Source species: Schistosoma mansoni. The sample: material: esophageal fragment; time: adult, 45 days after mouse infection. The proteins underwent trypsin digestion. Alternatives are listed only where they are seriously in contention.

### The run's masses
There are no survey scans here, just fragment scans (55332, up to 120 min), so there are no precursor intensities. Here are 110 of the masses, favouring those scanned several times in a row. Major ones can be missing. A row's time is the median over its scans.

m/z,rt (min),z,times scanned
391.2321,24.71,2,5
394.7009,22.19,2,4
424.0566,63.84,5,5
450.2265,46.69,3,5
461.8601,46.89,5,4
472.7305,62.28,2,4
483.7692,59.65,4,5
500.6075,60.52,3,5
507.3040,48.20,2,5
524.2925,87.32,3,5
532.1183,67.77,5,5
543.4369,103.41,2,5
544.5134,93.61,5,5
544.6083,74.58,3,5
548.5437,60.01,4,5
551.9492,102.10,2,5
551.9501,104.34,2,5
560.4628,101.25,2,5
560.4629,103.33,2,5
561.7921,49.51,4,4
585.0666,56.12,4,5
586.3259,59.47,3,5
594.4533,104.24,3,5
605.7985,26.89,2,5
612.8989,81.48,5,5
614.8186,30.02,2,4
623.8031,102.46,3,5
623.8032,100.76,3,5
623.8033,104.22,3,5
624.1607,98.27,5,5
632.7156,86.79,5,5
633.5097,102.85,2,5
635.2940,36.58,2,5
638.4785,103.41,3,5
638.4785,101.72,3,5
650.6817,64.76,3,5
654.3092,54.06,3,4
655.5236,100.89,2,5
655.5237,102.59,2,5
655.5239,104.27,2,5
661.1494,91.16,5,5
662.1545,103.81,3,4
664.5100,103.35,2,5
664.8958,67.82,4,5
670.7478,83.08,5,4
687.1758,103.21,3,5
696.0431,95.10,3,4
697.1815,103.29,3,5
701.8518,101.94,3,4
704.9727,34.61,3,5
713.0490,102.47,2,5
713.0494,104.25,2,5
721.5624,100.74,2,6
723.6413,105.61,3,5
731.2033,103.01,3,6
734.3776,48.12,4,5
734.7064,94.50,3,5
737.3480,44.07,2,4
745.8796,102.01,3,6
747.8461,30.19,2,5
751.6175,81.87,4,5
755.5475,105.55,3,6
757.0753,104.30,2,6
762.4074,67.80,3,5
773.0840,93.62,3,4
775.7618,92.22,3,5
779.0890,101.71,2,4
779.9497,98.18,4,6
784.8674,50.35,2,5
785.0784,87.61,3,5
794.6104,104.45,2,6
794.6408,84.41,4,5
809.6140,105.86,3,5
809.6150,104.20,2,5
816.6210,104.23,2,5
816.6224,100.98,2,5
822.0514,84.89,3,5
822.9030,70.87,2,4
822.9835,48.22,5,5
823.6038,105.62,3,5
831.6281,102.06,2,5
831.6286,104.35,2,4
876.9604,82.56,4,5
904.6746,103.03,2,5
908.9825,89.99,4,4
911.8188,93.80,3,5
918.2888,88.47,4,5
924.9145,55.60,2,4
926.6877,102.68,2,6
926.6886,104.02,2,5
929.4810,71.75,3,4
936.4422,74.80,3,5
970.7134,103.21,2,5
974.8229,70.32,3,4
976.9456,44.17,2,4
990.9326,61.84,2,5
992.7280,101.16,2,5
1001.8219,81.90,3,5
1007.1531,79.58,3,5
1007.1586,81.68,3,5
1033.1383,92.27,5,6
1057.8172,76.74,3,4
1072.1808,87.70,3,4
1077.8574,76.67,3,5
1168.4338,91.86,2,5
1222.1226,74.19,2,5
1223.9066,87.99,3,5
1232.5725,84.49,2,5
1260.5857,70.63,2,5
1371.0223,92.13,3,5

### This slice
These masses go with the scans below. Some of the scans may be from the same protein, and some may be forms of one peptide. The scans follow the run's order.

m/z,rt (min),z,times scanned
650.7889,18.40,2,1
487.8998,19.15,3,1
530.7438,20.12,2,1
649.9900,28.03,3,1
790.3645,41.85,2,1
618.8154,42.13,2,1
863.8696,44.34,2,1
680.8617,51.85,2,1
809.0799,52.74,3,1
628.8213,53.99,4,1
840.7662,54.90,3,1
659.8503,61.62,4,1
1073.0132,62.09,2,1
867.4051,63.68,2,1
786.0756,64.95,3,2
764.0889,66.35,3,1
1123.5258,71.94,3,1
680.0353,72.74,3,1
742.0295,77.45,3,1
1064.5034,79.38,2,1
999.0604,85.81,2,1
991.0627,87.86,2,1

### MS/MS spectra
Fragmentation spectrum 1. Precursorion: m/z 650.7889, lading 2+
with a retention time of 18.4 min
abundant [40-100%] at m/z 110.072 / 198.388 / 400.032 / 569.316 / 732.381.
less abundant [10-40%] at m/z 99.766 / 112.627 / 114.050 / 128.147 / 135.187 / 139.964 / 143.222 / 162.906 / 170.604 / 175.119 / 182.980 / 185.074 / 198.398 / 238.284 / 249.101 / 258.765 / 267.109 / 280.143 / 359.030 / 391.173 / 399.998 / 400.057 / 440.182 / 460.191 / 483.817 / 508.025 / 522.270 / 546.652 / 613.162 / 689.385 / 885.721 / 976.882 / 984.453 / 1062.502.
Explained peaks:
| m/z | ion |
|---|---|
| 110.07 | immonium H |
| 175.12 | y1 |
| 569.32 | y5 |
| 732.38 | y6 |
| 984.45 | y8 |
Suggested sequence: NSDDHYSLHGR (0.90)

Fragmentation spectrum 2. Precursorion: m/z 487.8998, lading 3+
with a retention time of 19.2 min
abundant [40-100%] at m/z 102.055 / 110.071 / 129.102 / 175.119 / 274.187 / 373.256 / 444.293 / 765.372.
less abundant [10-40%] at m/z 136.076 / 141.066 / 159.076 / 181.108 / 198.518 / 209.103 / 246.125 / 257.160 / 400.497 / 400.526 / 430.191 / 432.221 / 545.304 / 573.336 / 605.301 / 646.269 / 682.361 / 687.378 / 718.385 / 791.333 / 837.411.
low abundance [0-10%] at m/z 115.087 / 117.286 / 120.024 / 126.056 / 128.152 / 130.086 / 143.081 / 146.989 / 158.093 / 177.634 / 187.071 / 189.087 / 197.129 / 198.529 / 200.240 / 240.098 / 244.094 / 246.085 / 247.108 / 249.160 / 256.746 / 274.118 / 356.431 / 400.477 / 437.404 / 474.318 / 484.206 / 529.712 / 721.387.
Explained peaks:
| m/z | ion |
|---|---|
| 102.06 | immonium E |
| 158.09 | y1-NH3 |
| 159.08 | a2 |
| 175.12 | y1 |
| 187.07 | b2 |
| 257.16 | y2-NH3 |
| 274.19 | y2 |
| 373.26 | y3 |
| 430.19 | b4 |
| 444.29 | y4 |
| 573.34 | y5 |
| 646.27 | b6 |
| 687.38 | y6 |
Suggested sequence: GEKDSEENEAVVR (0.99)

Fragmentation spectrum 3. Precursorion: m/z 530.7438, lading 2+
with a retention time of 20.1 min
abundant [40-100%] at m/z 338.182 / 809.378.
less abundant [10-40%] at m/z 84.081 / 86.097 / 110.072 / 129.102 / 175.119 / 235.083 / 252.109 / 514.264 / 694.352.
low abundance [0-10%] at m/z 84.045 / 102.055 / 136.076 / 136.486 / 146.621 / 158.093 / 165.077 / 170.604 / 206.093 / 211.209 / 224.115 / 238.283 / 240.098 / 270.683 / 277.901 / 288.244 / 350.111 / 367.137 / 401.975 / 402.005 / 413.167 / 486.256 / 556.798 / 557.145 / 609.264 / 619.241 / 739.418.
Explained peaks:
| m/z | ion |
|---|---|
| 84.05 | immonium Q-NH3 |
| 86.10 | immonium L/I |
| 110.07 | immonium H |
| 136.08 | immonium Y |
| 158.09 | y1-NH3 |
| 175.12 | y1 |
| 224.12 | a2 |
| 235.08 | b2-NH3 |
| 252.11 | b2 |
| 338.18 | y2 |
| 350.11 | b3-NH3 |
| 367.14 | b3 |
| 694.35 | y5 |
| 809.38 | y6 |
Suggested sequence: NHDQIDYR (0.99)

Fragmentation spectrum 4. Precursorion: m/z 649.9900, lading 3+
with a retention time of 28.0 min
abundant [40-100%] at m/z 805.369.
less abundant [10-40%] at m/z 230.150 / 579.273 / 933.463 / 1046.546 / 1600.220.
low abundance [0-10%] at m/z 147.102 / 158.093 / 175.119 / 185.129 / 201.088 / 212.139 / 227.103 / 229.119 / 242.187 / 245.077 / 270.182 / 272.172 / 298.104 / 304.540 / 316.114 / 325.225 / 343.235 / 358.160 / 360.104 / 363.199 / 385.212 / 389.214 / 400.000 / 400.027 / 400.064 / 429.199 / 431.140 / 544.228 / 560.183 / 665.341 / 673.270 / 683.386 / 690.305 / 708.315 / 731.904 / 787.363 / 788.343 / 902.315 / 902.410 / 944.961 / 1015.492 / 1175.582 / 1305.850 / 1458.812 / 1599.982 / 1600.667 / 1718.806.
Explained peaks:
| m/z | ion |
|---|---|
| 158.09 | y1-NH3 |
| 175.12 | y1 |
| 201.09 | internal AE |
| 212.14 | b2-H2O |
| 227.10 | internal PE |
| 229.12 | internal LD |
| 230.15 | b2 |
| 242.19 | internal KL |
| 245.08 | internal DE |
| 298.10 | internal EDA-H2O |
| 316.11 | internal EDA |
| 325.23 | b3-H2O |
| 343.24 | b3 |
| 358.16 | internal LDE |
| 360.10 | internal DED |
| 363.20 | y3 |
| 429.20 | internal DAEL |
| 431.14 | internal DEDA |
| 544.23 | internal PESET |
| 579.27 | y5 |
| 690.31 | y6-H2O |
| 708.32 | y6 |
| 787.36 | y7-H2O |
| 788.34 | y7-NH3 |
| 805.37 | y7 |
| 902.41 | b8 |
| 933.46 | y8 |
| 1015.49 | b9 |
| 1046.55 | y9 |
| 1175.58 | y10 |
| 1718.81 | y15 |
Suggested sequence: TKLDEDAELKPESETSR (0.99)

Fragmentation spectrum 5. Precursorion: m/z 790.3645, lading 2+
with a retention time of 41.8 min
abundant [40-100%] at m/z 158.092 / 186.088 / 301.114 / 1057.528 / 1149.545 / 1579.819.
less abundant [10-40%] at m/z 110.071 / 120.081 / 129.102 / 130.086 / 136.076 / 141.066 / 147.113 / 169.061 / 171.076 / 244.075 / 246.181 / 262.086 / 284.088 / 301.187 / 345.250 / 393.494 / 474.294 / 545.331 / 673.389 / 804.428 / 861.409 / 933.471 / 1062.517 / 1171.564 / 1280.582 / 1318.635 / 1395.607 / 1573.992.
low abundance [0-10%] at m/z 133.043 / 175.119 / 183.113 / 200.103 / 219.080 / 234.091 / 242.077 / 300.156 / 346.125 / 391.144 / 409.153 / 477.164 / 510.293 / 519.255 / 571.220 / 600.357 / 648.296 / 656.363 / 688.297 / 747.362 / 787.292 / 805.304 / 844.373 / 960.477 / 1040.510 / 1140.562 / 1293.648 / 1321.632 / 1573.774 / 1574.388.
Explained peaks:
| m/z | ion |
|---|---|
| 120.08 | immonium F |
| 133.04 | a1 |
| 158.09 | y1-NH3 |
| 175.12 | y1 |
| 234.09 | a2 |
| 244.08 | b2-H2O |
| 262.09 | b2 |
| 391.14 | b3-H2O |
| 409.15 | b3 |
| 519.26 | y4 |
| 648.30 | y5 |
| 747.36 | y6 |
| 844.37 | y7-NH3 |
| 861.41 | y7 |
| 960.48 | y8 |
| 1040.51 | y9-NH3 |
| 1057.53 | y9 |
| 1171.56 | y10 |
| 1318.64 | y11 |
Suggested sequence: C(cam)TFNPVNVENETR (0.99)
Another precursor seems to contribute: NADMSEEMQAEVVK, charge 2, m/z 790.85; its peaks: y1 147.11, b2 186.09, y2 246.18, b3 301.11, y3 345.25, y4 474.29, y5 545.33, y6 673.39, y7 804.43, y8 933.47, y9 1062.52, y10 1149.55, y11 1280.58, y12 1395.61

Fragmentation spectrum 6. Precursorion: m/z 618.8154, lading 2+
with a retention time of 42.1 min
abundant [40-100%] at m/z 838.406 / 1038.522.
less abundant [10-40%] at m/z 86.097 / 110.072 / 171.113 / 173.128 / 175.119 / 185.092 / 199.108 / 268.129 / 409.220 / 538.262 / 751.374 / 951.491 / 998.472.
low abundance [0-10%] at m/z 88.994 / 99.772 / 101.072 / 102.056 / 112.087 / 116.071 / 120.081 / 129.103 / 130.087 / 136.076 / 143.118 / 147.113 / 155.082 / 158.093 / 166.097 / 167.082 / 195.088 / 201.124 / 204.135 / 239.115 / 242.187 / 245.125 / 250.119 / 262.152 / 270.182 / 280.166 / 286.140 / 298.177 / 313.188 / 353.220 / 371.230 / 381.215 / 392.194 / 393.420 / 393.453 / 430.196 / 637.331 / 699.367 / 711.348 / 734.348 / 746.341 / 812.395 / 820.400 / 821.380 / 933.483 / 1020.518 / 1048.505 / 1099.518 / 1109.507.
Explained peaks:
| m/z | ion |
|---|---|
| 86.10 | immonium L/I |
| 102.06 | immonium E |
| 112.09 | immonium R-NH3 |
| 120.08 | immonium F |
| 158.09 | y1-NH3 |
| 167.08 | internal PS-H2O |
| 171.11 | a2 |
| 173.13 | internal SI-CO |
| 175.12 | y1 |
| 185.09 | internal PS |
| 199.11 | b2 |
| 201.12 | internal SI |
| 245.13 | y2-NH3 |
| 262.15 | y2 |
| 268.13 | b3-H2O |
| 280.17 | internal PSI-H2O |
| 286.14 | b3 |
| 298.18 | internal PSI |
| 381.22 | b4-H2O |
| 392.19 | y3-NH3 |
| 409.22 | y3 |
| 430.20 | internal SNVE |
| 538.26 | y4 |
| 637.33 | y5 |
| 699.37 | b7 |
| 734.35 | y6-NH3 |
| 751.37 | y6 |
| 820.40 | y7-H2O |
| 821.38 | y7-NH3 |
| 838.41 | y7 |
| 933.48 | y8-H2O |
| 951.49 | y8 |
| 1020.52 | y9-H2O |
| 1038.52 | y9 |
Suggested sequence: TPSISNVEFSR (0.99)

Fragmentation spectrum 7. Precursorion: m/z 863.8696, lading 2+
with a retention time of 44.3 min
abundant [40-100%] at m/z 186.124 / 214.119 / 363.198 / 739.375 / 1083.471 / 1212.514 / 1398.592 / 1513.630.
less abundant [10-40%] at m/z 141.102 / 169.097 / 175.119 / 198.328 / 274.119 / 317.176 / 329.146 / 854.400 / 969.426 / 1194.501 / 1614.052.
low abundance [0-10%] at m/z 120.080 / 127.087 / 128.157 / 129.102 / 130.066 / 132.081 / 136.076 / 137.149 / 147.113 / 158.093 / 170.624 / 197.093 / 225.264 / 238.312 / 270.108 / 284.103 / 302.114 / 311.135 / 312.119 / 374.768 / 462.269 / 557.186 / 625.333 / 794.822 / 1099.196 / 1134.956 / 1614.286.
Explained peaks:
| m/z | ion |
|---|---|
| 136.08 | immonium Y |
| 158.09 | y1-NH3 |
| 175.12 | y1 |
| 186.12 | a2 |
| 197.09 | b2-NH3 |
| 214.12 | b2 |
| 274.12 | internal DW-CO |
| 302.11 | internal DW |
| 311.14 | b3-H2O |
| 312.12 | b3-NH3 |
| 329.15 | b3 |
| 363.20 | y3 |
| 462.27 | y4 |
| 625.33 | y5 |
| 739.38 | y6 |
| 854.40 | y7 |
| 969.43 | y8 |
| 1083.47 | y9 |
| 1194.50 | y10-H2O |
| 1212.51 | y10 |
| 1398.59 | y11 |
| 1513.63 | y12 |
Suggested sequence: NVDWENDDNYVSTR (0.99)

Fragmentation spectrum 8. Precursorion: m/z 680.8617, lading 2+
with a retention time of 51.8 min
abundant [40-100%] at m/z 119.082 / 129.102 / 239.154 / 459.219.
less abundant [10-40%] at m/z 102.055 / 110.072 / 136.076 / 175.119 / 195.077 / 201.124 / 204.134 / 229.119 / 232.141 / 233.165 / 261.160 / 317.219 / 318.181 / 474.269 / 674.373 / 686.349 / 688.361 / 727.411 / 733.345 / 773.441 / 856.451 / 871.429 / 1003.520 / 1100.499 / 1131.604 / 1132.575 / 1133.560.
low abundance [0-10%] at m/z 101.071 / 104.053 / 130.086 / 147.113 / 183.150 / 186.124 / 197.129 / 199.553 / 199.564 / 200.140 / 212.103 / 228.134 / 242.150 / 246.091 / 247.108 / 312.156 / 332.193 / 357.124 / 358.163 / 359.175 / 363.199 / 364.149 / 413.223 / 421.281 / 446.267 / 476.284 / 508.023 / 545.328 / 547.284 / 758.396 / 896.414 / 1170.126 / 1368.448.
Explained peaks:
| m/z | ion |
|---|---|
| 101.07 | immonium Q |
| 102.06 | immonium E |
| 104.05 | immonium M |
| 129.10 | y1-H2O |
| 130.09 | y1-NH3 |
| 147.11 | y1 |
| 186.12 | y2-H2O |
| 204.13 | y2 |
| 212.10 | b2-H2O |
| 317.22 | y3 |
| 446.27 | y4 |
| 545.33 | y5 |
| 674.37 | y6 |
| 773.44 | y7 |
| 1131.60 | y10 |
Suggested sequence: TQMNLVEVEIGK (0.90)
Another precursor seems to contribute: FLGFYADGSAGQK, charge 2, m/z 680.83; its peaks: b2 261.16, b3 318.18, y3 332.19, y6 547.28, y8 733.35, y9 896.41, y11 1100.50

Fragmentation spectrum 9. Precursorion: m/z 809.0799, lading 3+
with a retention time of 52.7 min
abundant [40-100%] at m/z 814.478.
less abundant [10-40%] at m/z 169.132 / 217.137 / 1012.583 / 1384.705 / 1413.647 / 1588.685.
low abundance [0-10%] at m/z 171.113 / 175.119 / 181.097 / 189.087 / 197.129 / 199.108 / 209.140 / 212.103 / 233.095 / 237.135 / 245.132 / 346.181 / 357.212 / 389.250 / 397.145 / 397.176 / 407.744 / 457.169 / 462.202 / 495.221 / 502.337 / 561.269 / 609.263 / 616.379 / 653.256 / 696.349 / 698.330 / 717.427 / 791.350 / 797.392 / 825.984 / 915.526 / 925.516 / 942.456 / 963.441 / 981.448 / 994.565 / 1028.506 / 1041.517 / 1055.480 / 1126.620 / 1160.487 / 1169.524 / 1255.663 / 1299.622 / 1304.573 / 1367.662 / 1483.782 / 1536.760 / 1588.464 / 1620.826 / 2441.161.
Explained peaks:
| m/z | ion |
|---|---|
| 171.11 | internal PT-CO |
| 175.12 | y1 |
| 181.10 | internal PT-H2O |
| 189.09 | internal TS |
| 199.11 | internal PT |
| 209.14 | internal VH-CO |
| 212.10 | internal NP |
| 217.14 | a2 |
| 233.10 | internal MT |
| 237.14 | internal VH |
| 245.13 | b2 |
| 346.18 | b3 |
| 389.25 | y3 |
| 407.74 | y7++ |
| 462.20 | internal TSC(cam)L |
| 495.22 | internal HVEE |
| 502.34 | y4 |
| 616.38 | y5 |
| 698.33 | b12-H2O++ |
| 717.43 | y6 |
| 814.48 | y7 |
| 915.53 | y8 |
| 942.46 | b8 |
| 994.57 | y9-H2O |
| 1012.58 | y9 |
| 1041.52 | b9 |
| 1126.62 | y10 |
| 1255.66 | y11 |
| 1299.62 | b11 |
| 1384.71 | y12 |
| 1413.65 | b12 |
| 1483.78 | y13 |
| 1620.83 | y14 |
Suggested sequence: IMTSC(cam)LVHVEENPTPTNITLR (0.99)

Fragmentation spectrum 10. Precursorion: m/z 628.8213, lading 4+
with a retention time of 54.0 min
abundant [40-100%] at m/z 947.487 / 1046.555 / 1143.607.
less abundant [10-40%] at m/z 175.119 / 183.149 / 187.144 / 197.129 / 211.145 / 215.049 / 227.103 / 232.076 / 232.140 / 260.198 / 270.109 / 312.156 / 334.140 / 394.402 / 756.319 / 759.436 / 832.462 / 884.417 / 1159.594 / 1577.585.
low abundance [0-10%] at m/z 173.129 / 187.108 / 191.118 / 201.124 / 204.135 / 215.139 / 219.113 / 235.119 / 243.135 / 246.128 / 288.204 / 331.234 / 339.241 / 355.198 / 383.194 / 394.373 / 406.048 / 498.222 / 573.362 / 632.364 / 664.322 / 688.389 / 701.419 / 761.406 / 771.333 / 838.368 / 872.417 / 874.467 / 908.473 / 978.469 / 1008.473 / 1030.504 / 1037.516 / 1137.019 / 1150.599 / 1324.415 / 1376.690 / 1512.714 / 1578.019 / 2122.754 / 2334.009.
Explained peaks:
| m/z | ion |
|---|---|
| 232.08 | b2 |
| 260.20 | y2 |
| 331.23 | y3 |
| 632.36 | y6 |
| 761.41 | y7 |
| 838.37 | b7 |
| 908.47 | y8 |
| 1008.47 | b9 |
| 1037.52 | y9 |
| 1150.60 | y10 |
| 1376.69 | y12 |
Suggested sequence: AC(cam)LPHMQAVKPEIEFEEATAIK (0.90)

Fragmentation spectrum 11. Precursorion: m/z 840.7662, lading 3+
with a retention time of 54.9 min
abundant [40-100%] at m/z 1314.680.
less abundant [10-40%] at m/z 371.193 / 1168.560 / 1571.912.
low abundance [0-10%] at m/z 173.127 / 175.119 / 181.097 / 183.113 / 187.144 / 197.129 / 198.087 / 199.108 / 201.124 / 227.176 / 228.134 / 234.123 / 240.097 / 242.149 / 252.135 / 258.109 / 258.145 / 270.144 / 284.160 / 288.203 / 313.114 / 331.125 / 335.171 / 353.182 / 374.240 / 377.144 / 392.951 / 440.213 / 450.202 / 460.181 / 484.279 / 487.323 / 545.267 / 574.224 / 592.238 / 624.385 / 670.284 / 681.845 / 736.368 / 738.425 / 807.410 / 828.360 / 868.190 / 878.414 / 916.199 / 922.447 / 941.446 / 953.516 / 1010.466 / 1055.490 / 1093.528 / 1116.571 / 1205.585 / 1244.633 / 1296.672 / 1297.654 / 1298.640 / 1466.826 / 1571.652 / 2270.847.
Explained peaks:
| m/z | ion |
|---|---|
| 173.13 | a2 |
| 181.10 | internal PT-H2O |
| 183.11 | b2-H2O |
| 199.11 | internal PT |
| 201.12 | b2 |
| 228.13 | internal IN |
| 270.14 | b3-H2O |
| 313.11 | internal DNT-H2O |
| 331.13 | internal DNT |
| 371.19 | b4-H2O |
| 374.24 | y3 |
| 377.14 | internal NFD |
| 484.28 | b5-H2O |
| 487.32 | y4 |
| 624.39 | y5 |
| 738.43 | y6 |
| 878.41 | b8 |
| 953.52 | y8 |
| 1093.53 | b10 |
| 1116.57 | y9 |
| 1296.67 | y11-H2O |
| 1297.65 | y11-NH3 |
| 1314.68 | y11 |
Suggested sequence: LSSTINFDNTIPTYSQNHLNIK (0.90)

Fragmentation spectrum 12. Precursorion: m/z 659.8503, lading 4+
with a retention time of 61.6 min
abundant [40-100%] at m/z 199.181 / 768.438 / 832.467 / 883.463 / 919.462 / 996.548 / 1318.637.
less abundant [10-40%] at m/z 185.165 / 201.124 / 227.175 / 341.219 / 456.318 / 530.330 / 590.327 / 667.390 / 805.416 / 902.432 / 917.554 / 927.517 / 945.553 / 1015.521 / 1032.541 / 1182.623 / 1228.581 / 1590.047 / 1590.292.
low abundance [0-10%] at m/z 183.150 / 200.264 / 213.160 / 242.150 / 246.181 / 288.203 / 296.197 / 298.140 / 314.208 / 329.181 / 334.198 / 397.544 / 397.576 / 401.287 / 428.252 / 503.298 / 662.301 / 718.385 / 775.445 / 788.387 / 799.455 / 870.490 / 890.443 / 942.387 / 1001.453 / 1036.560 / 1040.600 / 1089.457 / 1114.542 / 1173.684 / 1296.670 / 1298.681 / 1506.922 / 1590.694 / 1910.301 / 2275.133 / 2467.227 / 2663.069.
Explained peaks:
| m/z | ion |
|---|---|
| 199.18 | a2 |
| 201.12 | internal LS |
| 227.18 | b2 |
| 242.15 | internal LQ |
| 288.20 | y2 |
| 296.20 | b3-H2O |
| 314.21 | b3 |
| 329.18 | internal SLQ |
| 334.20 | y5++ |
| 401.29 | y3 |
| 530.33 | y4 |
| 667.39 | y5 |
| 768.44 | y6 |
| 883.46 | y7 |
| 927.52 | b8 |
| 996.55 | y8 |
| 1182.62 | y9 |
| 1296.67 | y10 |
Suggested sequence: ILSLQEDKEGNLNWLDTHEILR (0.99)
Another precursor seems to contribute: WKFEC(cam)SVLGADVEPIVK, charge 3, m/z 659.68; its peaks: y2 246.18, y4 456.32, y7 799.46, y8 870.49, y10 1040.60

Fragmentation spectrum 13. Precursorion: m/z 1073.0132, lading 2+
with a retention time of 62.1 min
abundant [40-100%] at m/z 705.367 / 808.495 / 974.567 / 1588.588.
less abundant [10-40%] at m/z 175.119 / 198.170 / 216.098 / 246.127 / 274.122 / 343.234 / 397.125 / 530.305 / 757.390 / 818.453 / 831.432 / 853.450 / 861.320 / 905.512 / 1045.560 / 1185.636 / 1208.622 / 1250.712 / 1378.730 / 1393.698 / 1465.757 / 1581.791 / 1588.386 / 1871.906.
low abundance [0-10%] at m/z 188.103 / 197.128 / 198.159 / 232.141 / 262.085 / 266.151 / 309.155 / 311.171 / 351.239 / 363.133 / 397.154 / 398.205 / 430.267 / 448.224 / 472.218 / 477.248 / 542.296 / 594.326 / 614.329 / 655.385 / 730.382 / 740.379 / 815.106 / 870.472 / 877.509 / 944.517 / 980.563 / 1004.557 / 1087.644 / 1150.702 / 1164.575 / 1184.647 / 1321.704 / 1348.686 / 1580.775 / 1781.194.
Explained peaks:
| m/z | ion |
|---|---|
| 175.12 | y1 |
| 232.14 | y2 |
| 246.13 | a2 |
| 274.12 | b2 |
| 530.31 | y5 |
| 730.38 | y7 |
| 831.43 | y8 |
| 944.52 | y9 |
| 1045.56 | y10 |
| 1208.62 | y11 |
| 1321.70 | y12 |
| 1378.73 | y13 |
| 1465.76 | y14 |
| 1580.78 | y15 |
| 1871.91 | y17 |
Suggested sequence: C(cam)IYQDSGLYTLTAENIAGR (0.90)

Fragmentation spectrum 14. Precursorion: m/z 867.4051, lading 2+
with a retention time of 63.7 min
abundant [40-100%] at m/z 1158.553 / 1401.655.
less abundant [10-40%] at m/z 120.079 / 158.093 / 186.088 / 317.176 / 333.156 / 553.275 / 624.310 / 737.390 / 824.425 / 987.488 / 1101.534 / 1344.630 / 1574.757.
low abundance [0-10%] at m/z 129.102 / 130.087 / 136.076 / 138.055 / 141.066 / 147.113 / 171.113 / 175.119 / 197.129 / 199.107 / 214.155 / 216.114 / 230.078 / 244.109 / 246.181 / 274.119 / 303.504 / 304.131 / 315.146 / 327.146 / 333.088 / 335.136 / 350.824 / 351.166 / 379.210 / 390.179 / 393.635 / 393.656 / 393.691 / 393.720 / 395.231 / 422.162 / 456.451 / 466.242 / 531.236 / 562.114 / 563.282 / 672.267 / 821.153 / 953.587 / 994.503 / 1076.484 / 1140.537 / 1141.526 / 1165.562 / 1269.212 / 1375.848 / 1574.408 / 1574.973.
Explained peaks:
| m/z | ion |
|---|---|
| 120.08 | immonium F |
| 136.08 | immonium Y |
| 158.09 | a2 |
| 175.12 | y1 |
| 186.09 | b2 |
| 216.11 | internal GW-CO |
| 244.11 | internal GW |
| 315.15 | b3-H2O |
| 333.16 | b3 |
| 335.14 | internal GNY |
| 379.21 | y3 |
| 390.18 | b4 |
| 466.24 | y4 |
| 553.28 | y5 |
| 624.31 | y6 |
| 737.39 | y7 |
| 824.43 | y8 |
| 987.49 | y9 |
| 1101.53 | y10 |
| 1140.54 | y11-H2O |
| 1141.53 | y11-NH3 |
| 1158.55 | y11 |
| 1344.63 | y12 |
| 1401.66 | y13 |
Suggested sequence: NAFGWGNYSIASSGFR (0.99)

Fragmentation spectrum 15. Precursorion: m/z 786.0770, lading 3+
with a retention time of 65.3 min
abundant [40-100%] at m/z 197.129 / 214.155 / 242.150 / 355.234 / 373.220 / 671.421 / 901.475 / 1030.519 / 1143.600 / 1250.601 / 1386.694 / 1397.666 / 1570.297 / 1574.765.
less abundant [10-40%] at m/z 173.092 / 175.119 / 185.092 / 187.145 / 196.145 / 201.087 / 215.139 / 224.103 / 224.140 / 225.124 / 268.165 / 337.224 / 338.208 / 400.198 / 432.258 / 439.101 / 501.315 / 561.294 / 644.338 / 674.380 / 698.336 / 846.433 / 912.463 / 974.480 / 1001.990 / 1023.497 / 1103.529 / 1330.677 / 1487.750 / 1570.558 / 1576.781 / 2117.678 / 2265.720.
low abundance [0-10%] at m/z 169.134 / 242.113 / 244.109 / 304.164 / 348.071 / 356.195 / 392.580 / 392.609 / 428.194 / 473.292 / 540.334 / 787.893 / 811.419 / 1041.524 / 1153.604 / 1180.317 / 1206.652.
Explained peaks:
| m/z | ion |
|---|---|
| 175.12 | y1 |
| 185.09 | internal PS |
| 214.16 | a2 |
| 224.10 | internal PSG-H2O |
| 224.14 | b2-H2O |
| 225.12 | b2-NH3 |
| 242.11 | internal PSG |
| 242.15 | b2 |
| 244.11 | internal GW |
| 337.22 | b3-H2O |
| 338.21 | b3-NH3 |
| 355.23 | b3 |
| 356.20 | y3-NH3 |
| 373.22 | y3 |
| 428.19 | internal PSGW |
| 501.32 | y4 |
| 671.42 | y6 |
| 787.89 | y14++ |
| 901.48 | y8 |
| 1030.52 | y9 |
| 1143.60 | y10 |
| 1386.69 | y12 |
| 1487.75 | y13 |
Suggested sequence: QLLPSGWSTGWLEDDAVKPTR (0.90)

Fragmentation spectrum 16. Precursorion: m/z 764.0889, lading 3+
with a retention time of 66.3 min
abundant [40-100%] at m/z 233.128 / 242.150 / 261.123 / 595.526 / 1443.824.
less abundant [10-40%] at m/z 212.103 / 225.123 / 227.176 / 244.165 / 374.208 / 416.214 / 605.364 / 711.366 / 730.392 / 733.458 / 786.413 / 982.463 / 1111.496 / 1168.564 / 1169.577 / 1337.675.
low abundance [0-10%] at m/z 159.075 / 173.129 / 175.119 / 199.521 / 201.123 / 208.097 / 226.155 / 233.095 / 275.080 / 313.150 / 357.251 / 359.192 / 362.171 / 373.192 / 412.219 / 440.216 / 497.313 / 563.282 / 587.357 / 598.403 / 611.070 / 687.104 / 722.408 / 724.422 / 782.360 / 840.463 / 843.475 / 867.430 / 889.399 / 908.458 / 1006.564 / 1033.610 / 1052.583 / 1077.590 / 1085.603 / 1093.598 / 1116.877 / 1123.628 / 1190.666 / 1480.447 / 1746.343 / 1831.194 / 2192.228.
Explained peaks:
| m/z | ion |
|---|---|
| 225.12 | b2-NH3 |
| 242.15 | b2 |
| 313.15 | internal PSQ |
| 362.17 | internal TPY |
| 373.19 | b3 |
| 374.21 | internal PYI |
| 412.22 | internal PSQV |
| 587.36 | y5-H2O |
| 605.36 | y5 |
| 722.41 | y13++ |
| 733.46 | y6 |
| 1443.82 | y13 |
Suggested sequence: LQMTPYIPSQVEGLKPLFTK (0.90)
Another precursor seems to contribute: LLSSDRNPPIDELINAGMLPK, charge 3, m/z 765.08; its peaks: b2 227.18, y2 244.17, y3 357.25, y7 730.39, b7 786.41, y8 843.48, y10 1085.60, b10 1093.60, b12 1337.68

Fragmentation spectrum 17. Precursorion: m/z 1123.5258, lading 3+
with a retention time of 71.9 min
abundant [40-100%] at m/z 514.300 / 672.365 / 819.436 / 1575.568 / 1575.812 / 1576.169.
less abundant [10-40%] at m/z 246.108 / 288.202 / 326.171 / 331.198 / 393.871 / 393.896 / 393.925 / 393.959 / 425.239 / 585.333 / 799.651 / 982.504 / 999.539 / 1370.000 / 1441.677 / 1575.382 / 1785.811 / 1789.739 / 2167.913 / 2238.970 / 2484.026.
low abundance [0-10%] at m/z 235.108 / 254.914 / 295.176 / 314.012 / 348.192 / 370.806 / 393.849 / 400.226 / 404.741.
Explained peaks:
| m/z | ion |
|---|---|
| 246.11 | b3 |
| 288.20 | y2 |
| 326.17 | internal LPD |
| 425.24 | internal PDIV |
| 514.30 | y4 |
| 585.33 | y5 |
| 672.37 | y6 |
| 819.44 | y7 |
| 982.50 | y8 |
| 2167.91 | y19 |
Suggested sequence: ASSLPDIVLTGFGHESDSDETNNYFSAPELR (0.90)

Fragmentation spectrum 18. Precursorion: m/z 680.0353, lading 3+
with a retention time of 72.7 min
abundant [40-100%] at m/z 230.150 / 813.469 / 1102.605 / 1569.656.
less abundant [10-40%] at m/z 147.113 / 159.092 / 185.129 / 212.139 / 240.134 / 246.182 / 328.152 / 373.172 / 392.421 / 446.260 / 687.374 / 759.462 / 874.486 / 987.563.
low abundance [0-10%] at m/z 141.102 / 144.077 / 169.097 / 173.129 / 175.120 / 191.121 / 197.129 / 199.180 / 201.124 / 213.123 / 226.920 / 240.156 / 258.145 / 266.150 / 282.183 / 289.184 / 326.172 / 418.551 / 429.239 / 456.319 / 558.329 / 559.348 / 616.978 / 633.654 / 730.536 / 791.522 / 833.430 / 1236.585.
Explained peaks:
| m/z | ion |
|---|---|
| 147.11 | y1 |
| 246.18 | y2 |
| 282.18 | b3 |
| 558.33 | b5 |
| 687.37 | b6 |
| 813.47 | y7 |
Suggested sequence: IPALYEIC(cam)PPAPLDIEVK (0.90)

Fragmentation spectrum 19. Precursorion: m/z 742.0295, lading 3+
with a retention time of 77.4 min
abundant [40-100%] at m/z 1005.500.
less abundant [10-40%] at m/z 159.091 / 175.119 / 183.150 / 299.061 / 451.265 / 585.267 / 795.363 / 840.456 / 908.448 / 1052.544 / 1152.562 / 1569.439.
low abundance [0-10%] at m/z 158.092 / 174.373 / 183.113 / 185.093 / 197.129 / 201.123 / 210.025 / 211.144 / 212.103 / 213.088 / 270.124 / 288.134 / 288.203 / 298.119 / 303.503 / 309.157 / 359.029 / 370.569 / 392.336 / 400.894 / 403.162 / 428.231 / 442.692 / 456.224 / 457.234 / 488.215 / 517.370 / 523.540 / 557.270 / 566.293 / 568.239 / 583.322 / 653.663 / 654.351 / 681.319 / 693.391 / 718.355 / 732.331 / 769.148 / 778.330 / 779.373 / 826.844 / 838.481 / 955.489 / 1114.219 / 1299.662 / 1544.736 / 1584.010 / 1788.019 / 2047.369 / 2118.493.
Explained peaks:
| m/z | ion |
|---|---|
| 158.09 | y1-NH3 |
| 159.09 | immonium W |
| 175.12 | y1 |
| 183.11 | b2-H2O |
| 183.15 | internal PL-CO |
| 201.12 | b2 |
| 211.14 | internal PL |
| 212.10 | internal PN |
| 270.12 | internal TW-H2O |
| 288.13 | internal TW |
| 288.20 | y2 |
| 309.16 | internal PPN |
| 451.27 | y3 |
| 456.22 | internal PPNF |
| 488.22 | internal PNFE |
| 566.29 | y4 |
| 585.27 | internal PPNFE |
| 681.32 | y5 |
| 732.33 | internal PPNFEF |
| 778.33 | y6-NH3 |
| 779.37 | b7-NH3 |
| 795.36 | y6 |
| 908.45 | y7 |
| 1005.50 | y8 |
| 1152.56 | y9 |
Suggested sequence: VTWTPPNFEFPLNDDYLR (0.99)

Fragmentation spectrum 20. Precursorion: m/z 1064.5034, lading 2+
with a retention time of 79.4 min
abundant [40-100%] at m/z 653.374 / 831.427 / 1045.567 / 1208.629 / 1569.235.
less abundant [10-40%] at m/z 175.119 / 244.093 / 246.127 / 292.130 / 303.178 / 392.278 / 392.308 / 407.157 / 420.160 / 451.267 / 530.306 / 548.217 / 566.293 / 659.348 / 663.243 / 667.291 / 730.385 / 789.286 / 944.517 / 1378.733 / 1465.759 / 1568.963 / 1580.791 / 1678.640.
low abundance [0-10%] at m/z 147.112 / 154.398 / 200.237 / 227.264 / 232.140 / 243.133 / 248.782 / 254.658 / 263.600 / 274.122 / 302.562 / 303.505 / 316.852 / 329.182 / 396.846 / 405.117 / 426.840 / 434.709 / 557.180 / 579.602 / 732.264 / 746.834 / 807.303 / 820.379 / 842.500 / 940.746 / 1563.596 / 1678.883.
Compared with scan 13, this peptide measures about 17.02 Da lighter. Recurring here: scan 13's y7, y8, y9, y10, y11, y13, y14 and y15.
Explained peaks:
| m/z | ion |
|---|---|
| 175.12 | y1 |
| 232.14 | y2 |
| 244.09 | internal QD |
| 292.13 | internal YQ |
| 303.18 | y3 |
| 407.16 | internal YQD |
| 420.16 | b3 |
| 530.31 | y5 |
| 548.22 | b4 |
| 659.35 | y6 |
| 663.24 | b5 |
| 730.39 | y7 |
| 732.26 | b6-H2O |
| 789.29 | b7-H2O |
| 807.30 | b7 |
| 831.43 | y8 |
| 944.52 | y9 |
| 1045.57 | y10 |
| 1208.63 | y11 |
| 1378.73 | y13 |
| 1465.76 | y14 |
| 1580.79 | y15 |
Suggested sequence: C(pyrocam)IYQDSGLYTLTAENIAGR (0.70)

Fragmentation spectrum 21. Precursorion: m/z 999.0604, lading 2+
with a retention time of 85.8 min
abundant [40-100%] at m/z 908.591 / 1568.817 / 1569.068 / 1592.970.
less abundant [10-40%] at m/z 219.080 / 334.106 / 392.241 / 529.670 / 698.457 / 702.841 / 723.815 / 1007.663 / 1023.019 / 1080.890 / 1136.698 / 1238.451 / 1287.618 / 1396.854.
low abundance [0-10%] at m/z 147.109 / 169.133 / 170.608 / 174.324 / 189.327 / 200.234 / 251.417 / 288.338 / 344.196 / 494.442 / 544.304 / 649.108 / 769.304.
Explained peaks:
| m/z | ion |
|---|---|
| 219.08 | b2 |
| 334.11 | b3 |
| 344.20 | internal PVF |
| 698.46 | y6 |
| 908.59 | y8 |
| 1007.66 | y9 |
| 1136.70 | y10 |
| 1396.85 | y12 |
| 1592.97 | y14 |
Suggested sequence: M(ox)ADAPVFLEVPIPLLTVR (0.90)

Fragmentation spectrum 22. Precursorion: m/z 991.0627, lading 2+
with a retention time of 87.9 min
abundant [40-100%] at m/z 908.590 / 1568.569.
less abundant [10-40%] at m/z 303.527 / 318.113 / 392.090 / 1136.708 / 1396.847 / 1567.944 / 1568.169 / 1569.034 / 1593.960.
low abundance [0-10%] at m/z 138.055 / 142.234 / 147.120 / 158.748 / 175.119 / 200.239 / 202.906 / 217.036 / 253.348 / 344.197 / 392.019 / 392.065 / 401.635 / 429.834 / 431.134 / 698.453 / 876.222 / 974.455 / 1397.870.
Compared with scan 21, this peptide measures about 16.00 Da lighter. The peaks in common include scan 21's y6, y8, y10 and y12. Shifted by that mass: that scan's b3 to 318.11.
Explained peaks:
| m/z | ion |
|---|---|
| 175.12 | y1 |
| 318.11 | b3 |
| 344.20 | internal PVF |
| 698.45 | y6 |
| 908.59 | y8 |
| 974.46 | b9 |
| 1136.71 | y10 |
| 1396.85 | y12 |
Suggested sequence: MADAPVFLEVPIPLLTVR (0.90)

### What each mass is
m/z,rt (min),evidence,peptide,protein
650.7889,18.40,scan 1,NSDDHYSLHGR,Serine/threonine kinase (A0A3Q0KQ72)
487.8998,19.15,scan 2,GEKDSEENEAVVR,Serine/threonine kinase (A0A3Q0KQ72)
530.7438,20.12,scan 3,NHDQIDYR,Serine/threonine kinase (A0A3Q0KQ72)
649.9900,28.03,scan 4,TKLDEDAELKPESETSR,Serine/threonine kinase (A0A3Q0KQ72)
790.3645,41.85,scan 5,C(cam)TFNPVNVENETR,Serine/threonine kinase (A0A3Q0KQ72)
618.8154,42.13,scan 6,TPSISNVEFSR,Serine/threonine kinase (A0A3Q0KQ72)
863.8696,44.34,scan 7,NVDWENDDNYVSTR,Serine/threonine kinase (A0A3Q0KQ72)
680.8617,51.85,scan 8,TQMNLVEVEIGK,Serine/threonine kinase (A0A3Q0KQ72)
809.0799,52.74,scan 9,IMTSC(cam)LVHVEENPTPTNITLR,Serine/threonine kinase (A0A3Q0KQ72)
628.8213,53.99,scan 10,AC(cam)LPHMQAVKPEIEFEEATAIK,Serine/threonine kinase (A0A3Q0KQ72)
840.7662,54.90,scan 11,LSSTINFDNTIPTYSQNHLNIK,Serine/threonine kinase (A0A3Q0KQ72)
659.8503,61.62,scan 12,ILSLQEDKEGNLNWLDTHEILR,Serine/threonine kinase (A0A3Q0KQ72)
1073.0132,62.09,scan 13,C(cam)IYQDSGLYTLTAENIAGR,Serine/threonine kinase (A0A3Q0KQ72)
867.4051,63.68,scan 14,NAFGWGNYSIASSGFR,Serine/threonine kinase (A0A3Q0KQ72)
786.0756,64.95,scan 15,QLLPSGWSTGWLEDDAVKPTR,Serine/threonine kinase (A0A3Q0KQ72)
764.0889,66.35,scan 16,LQMTPYIPSQVEGLKPLFTK,Serine/threonine kinase (A0A3Q0KQ72)
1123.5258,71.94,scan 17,ASSLPDIVLTGFGHESDSDETNNYFSAPELR,Serine/threonine kinase (A0A3Q0KQ72)
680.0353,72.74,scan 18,IPALYEIC(cam)PPAPLDIEVK,Serine/threonine kinase (A0A3Q0KQ72)
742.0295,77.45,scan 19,VTWTPPNFEFPLNDDYLR,Serine/threonine kinase (A0A3Q0KQ72)
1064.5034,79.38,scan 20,C(pyrocam)IYQDSGLYTLTAENIAGR (uncertain),"Serine/threonine kinase (A0A3Q0KQ72), if the peptide is right"
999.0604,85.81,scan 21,M(ox)ADAPVFLEVPIPLLTVR,Serine/threonine kinase (A0A3Q0KQ72)
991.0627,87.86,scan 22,MADAPVFLEVPIPLLTVR,Serine/threonine kinase (A0A3Q0KQ72)

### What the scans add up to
- Scans 1, 2, 3, 4, 5, 6, 7, 8, 9, 10, 11, 12, 13, 14, 15, 16, 17, 18, 19, 21 and 22: 20 peptides of Serine/threonine kinase (A0A3Q0KQ72). These scans cover residues 97-113, 152-164, 422-433, 472-485, 709-728, 936-957, 1255-1265, 1317-1356, 1371-1388, 1392-1399, 1878-1890, 1960-1977, 2024-2034, 2043-2082, 2785-2800, 2978-2998, 3063-3093 and 3151-3172 of its 3252 residues. Scan 20 may belong here too.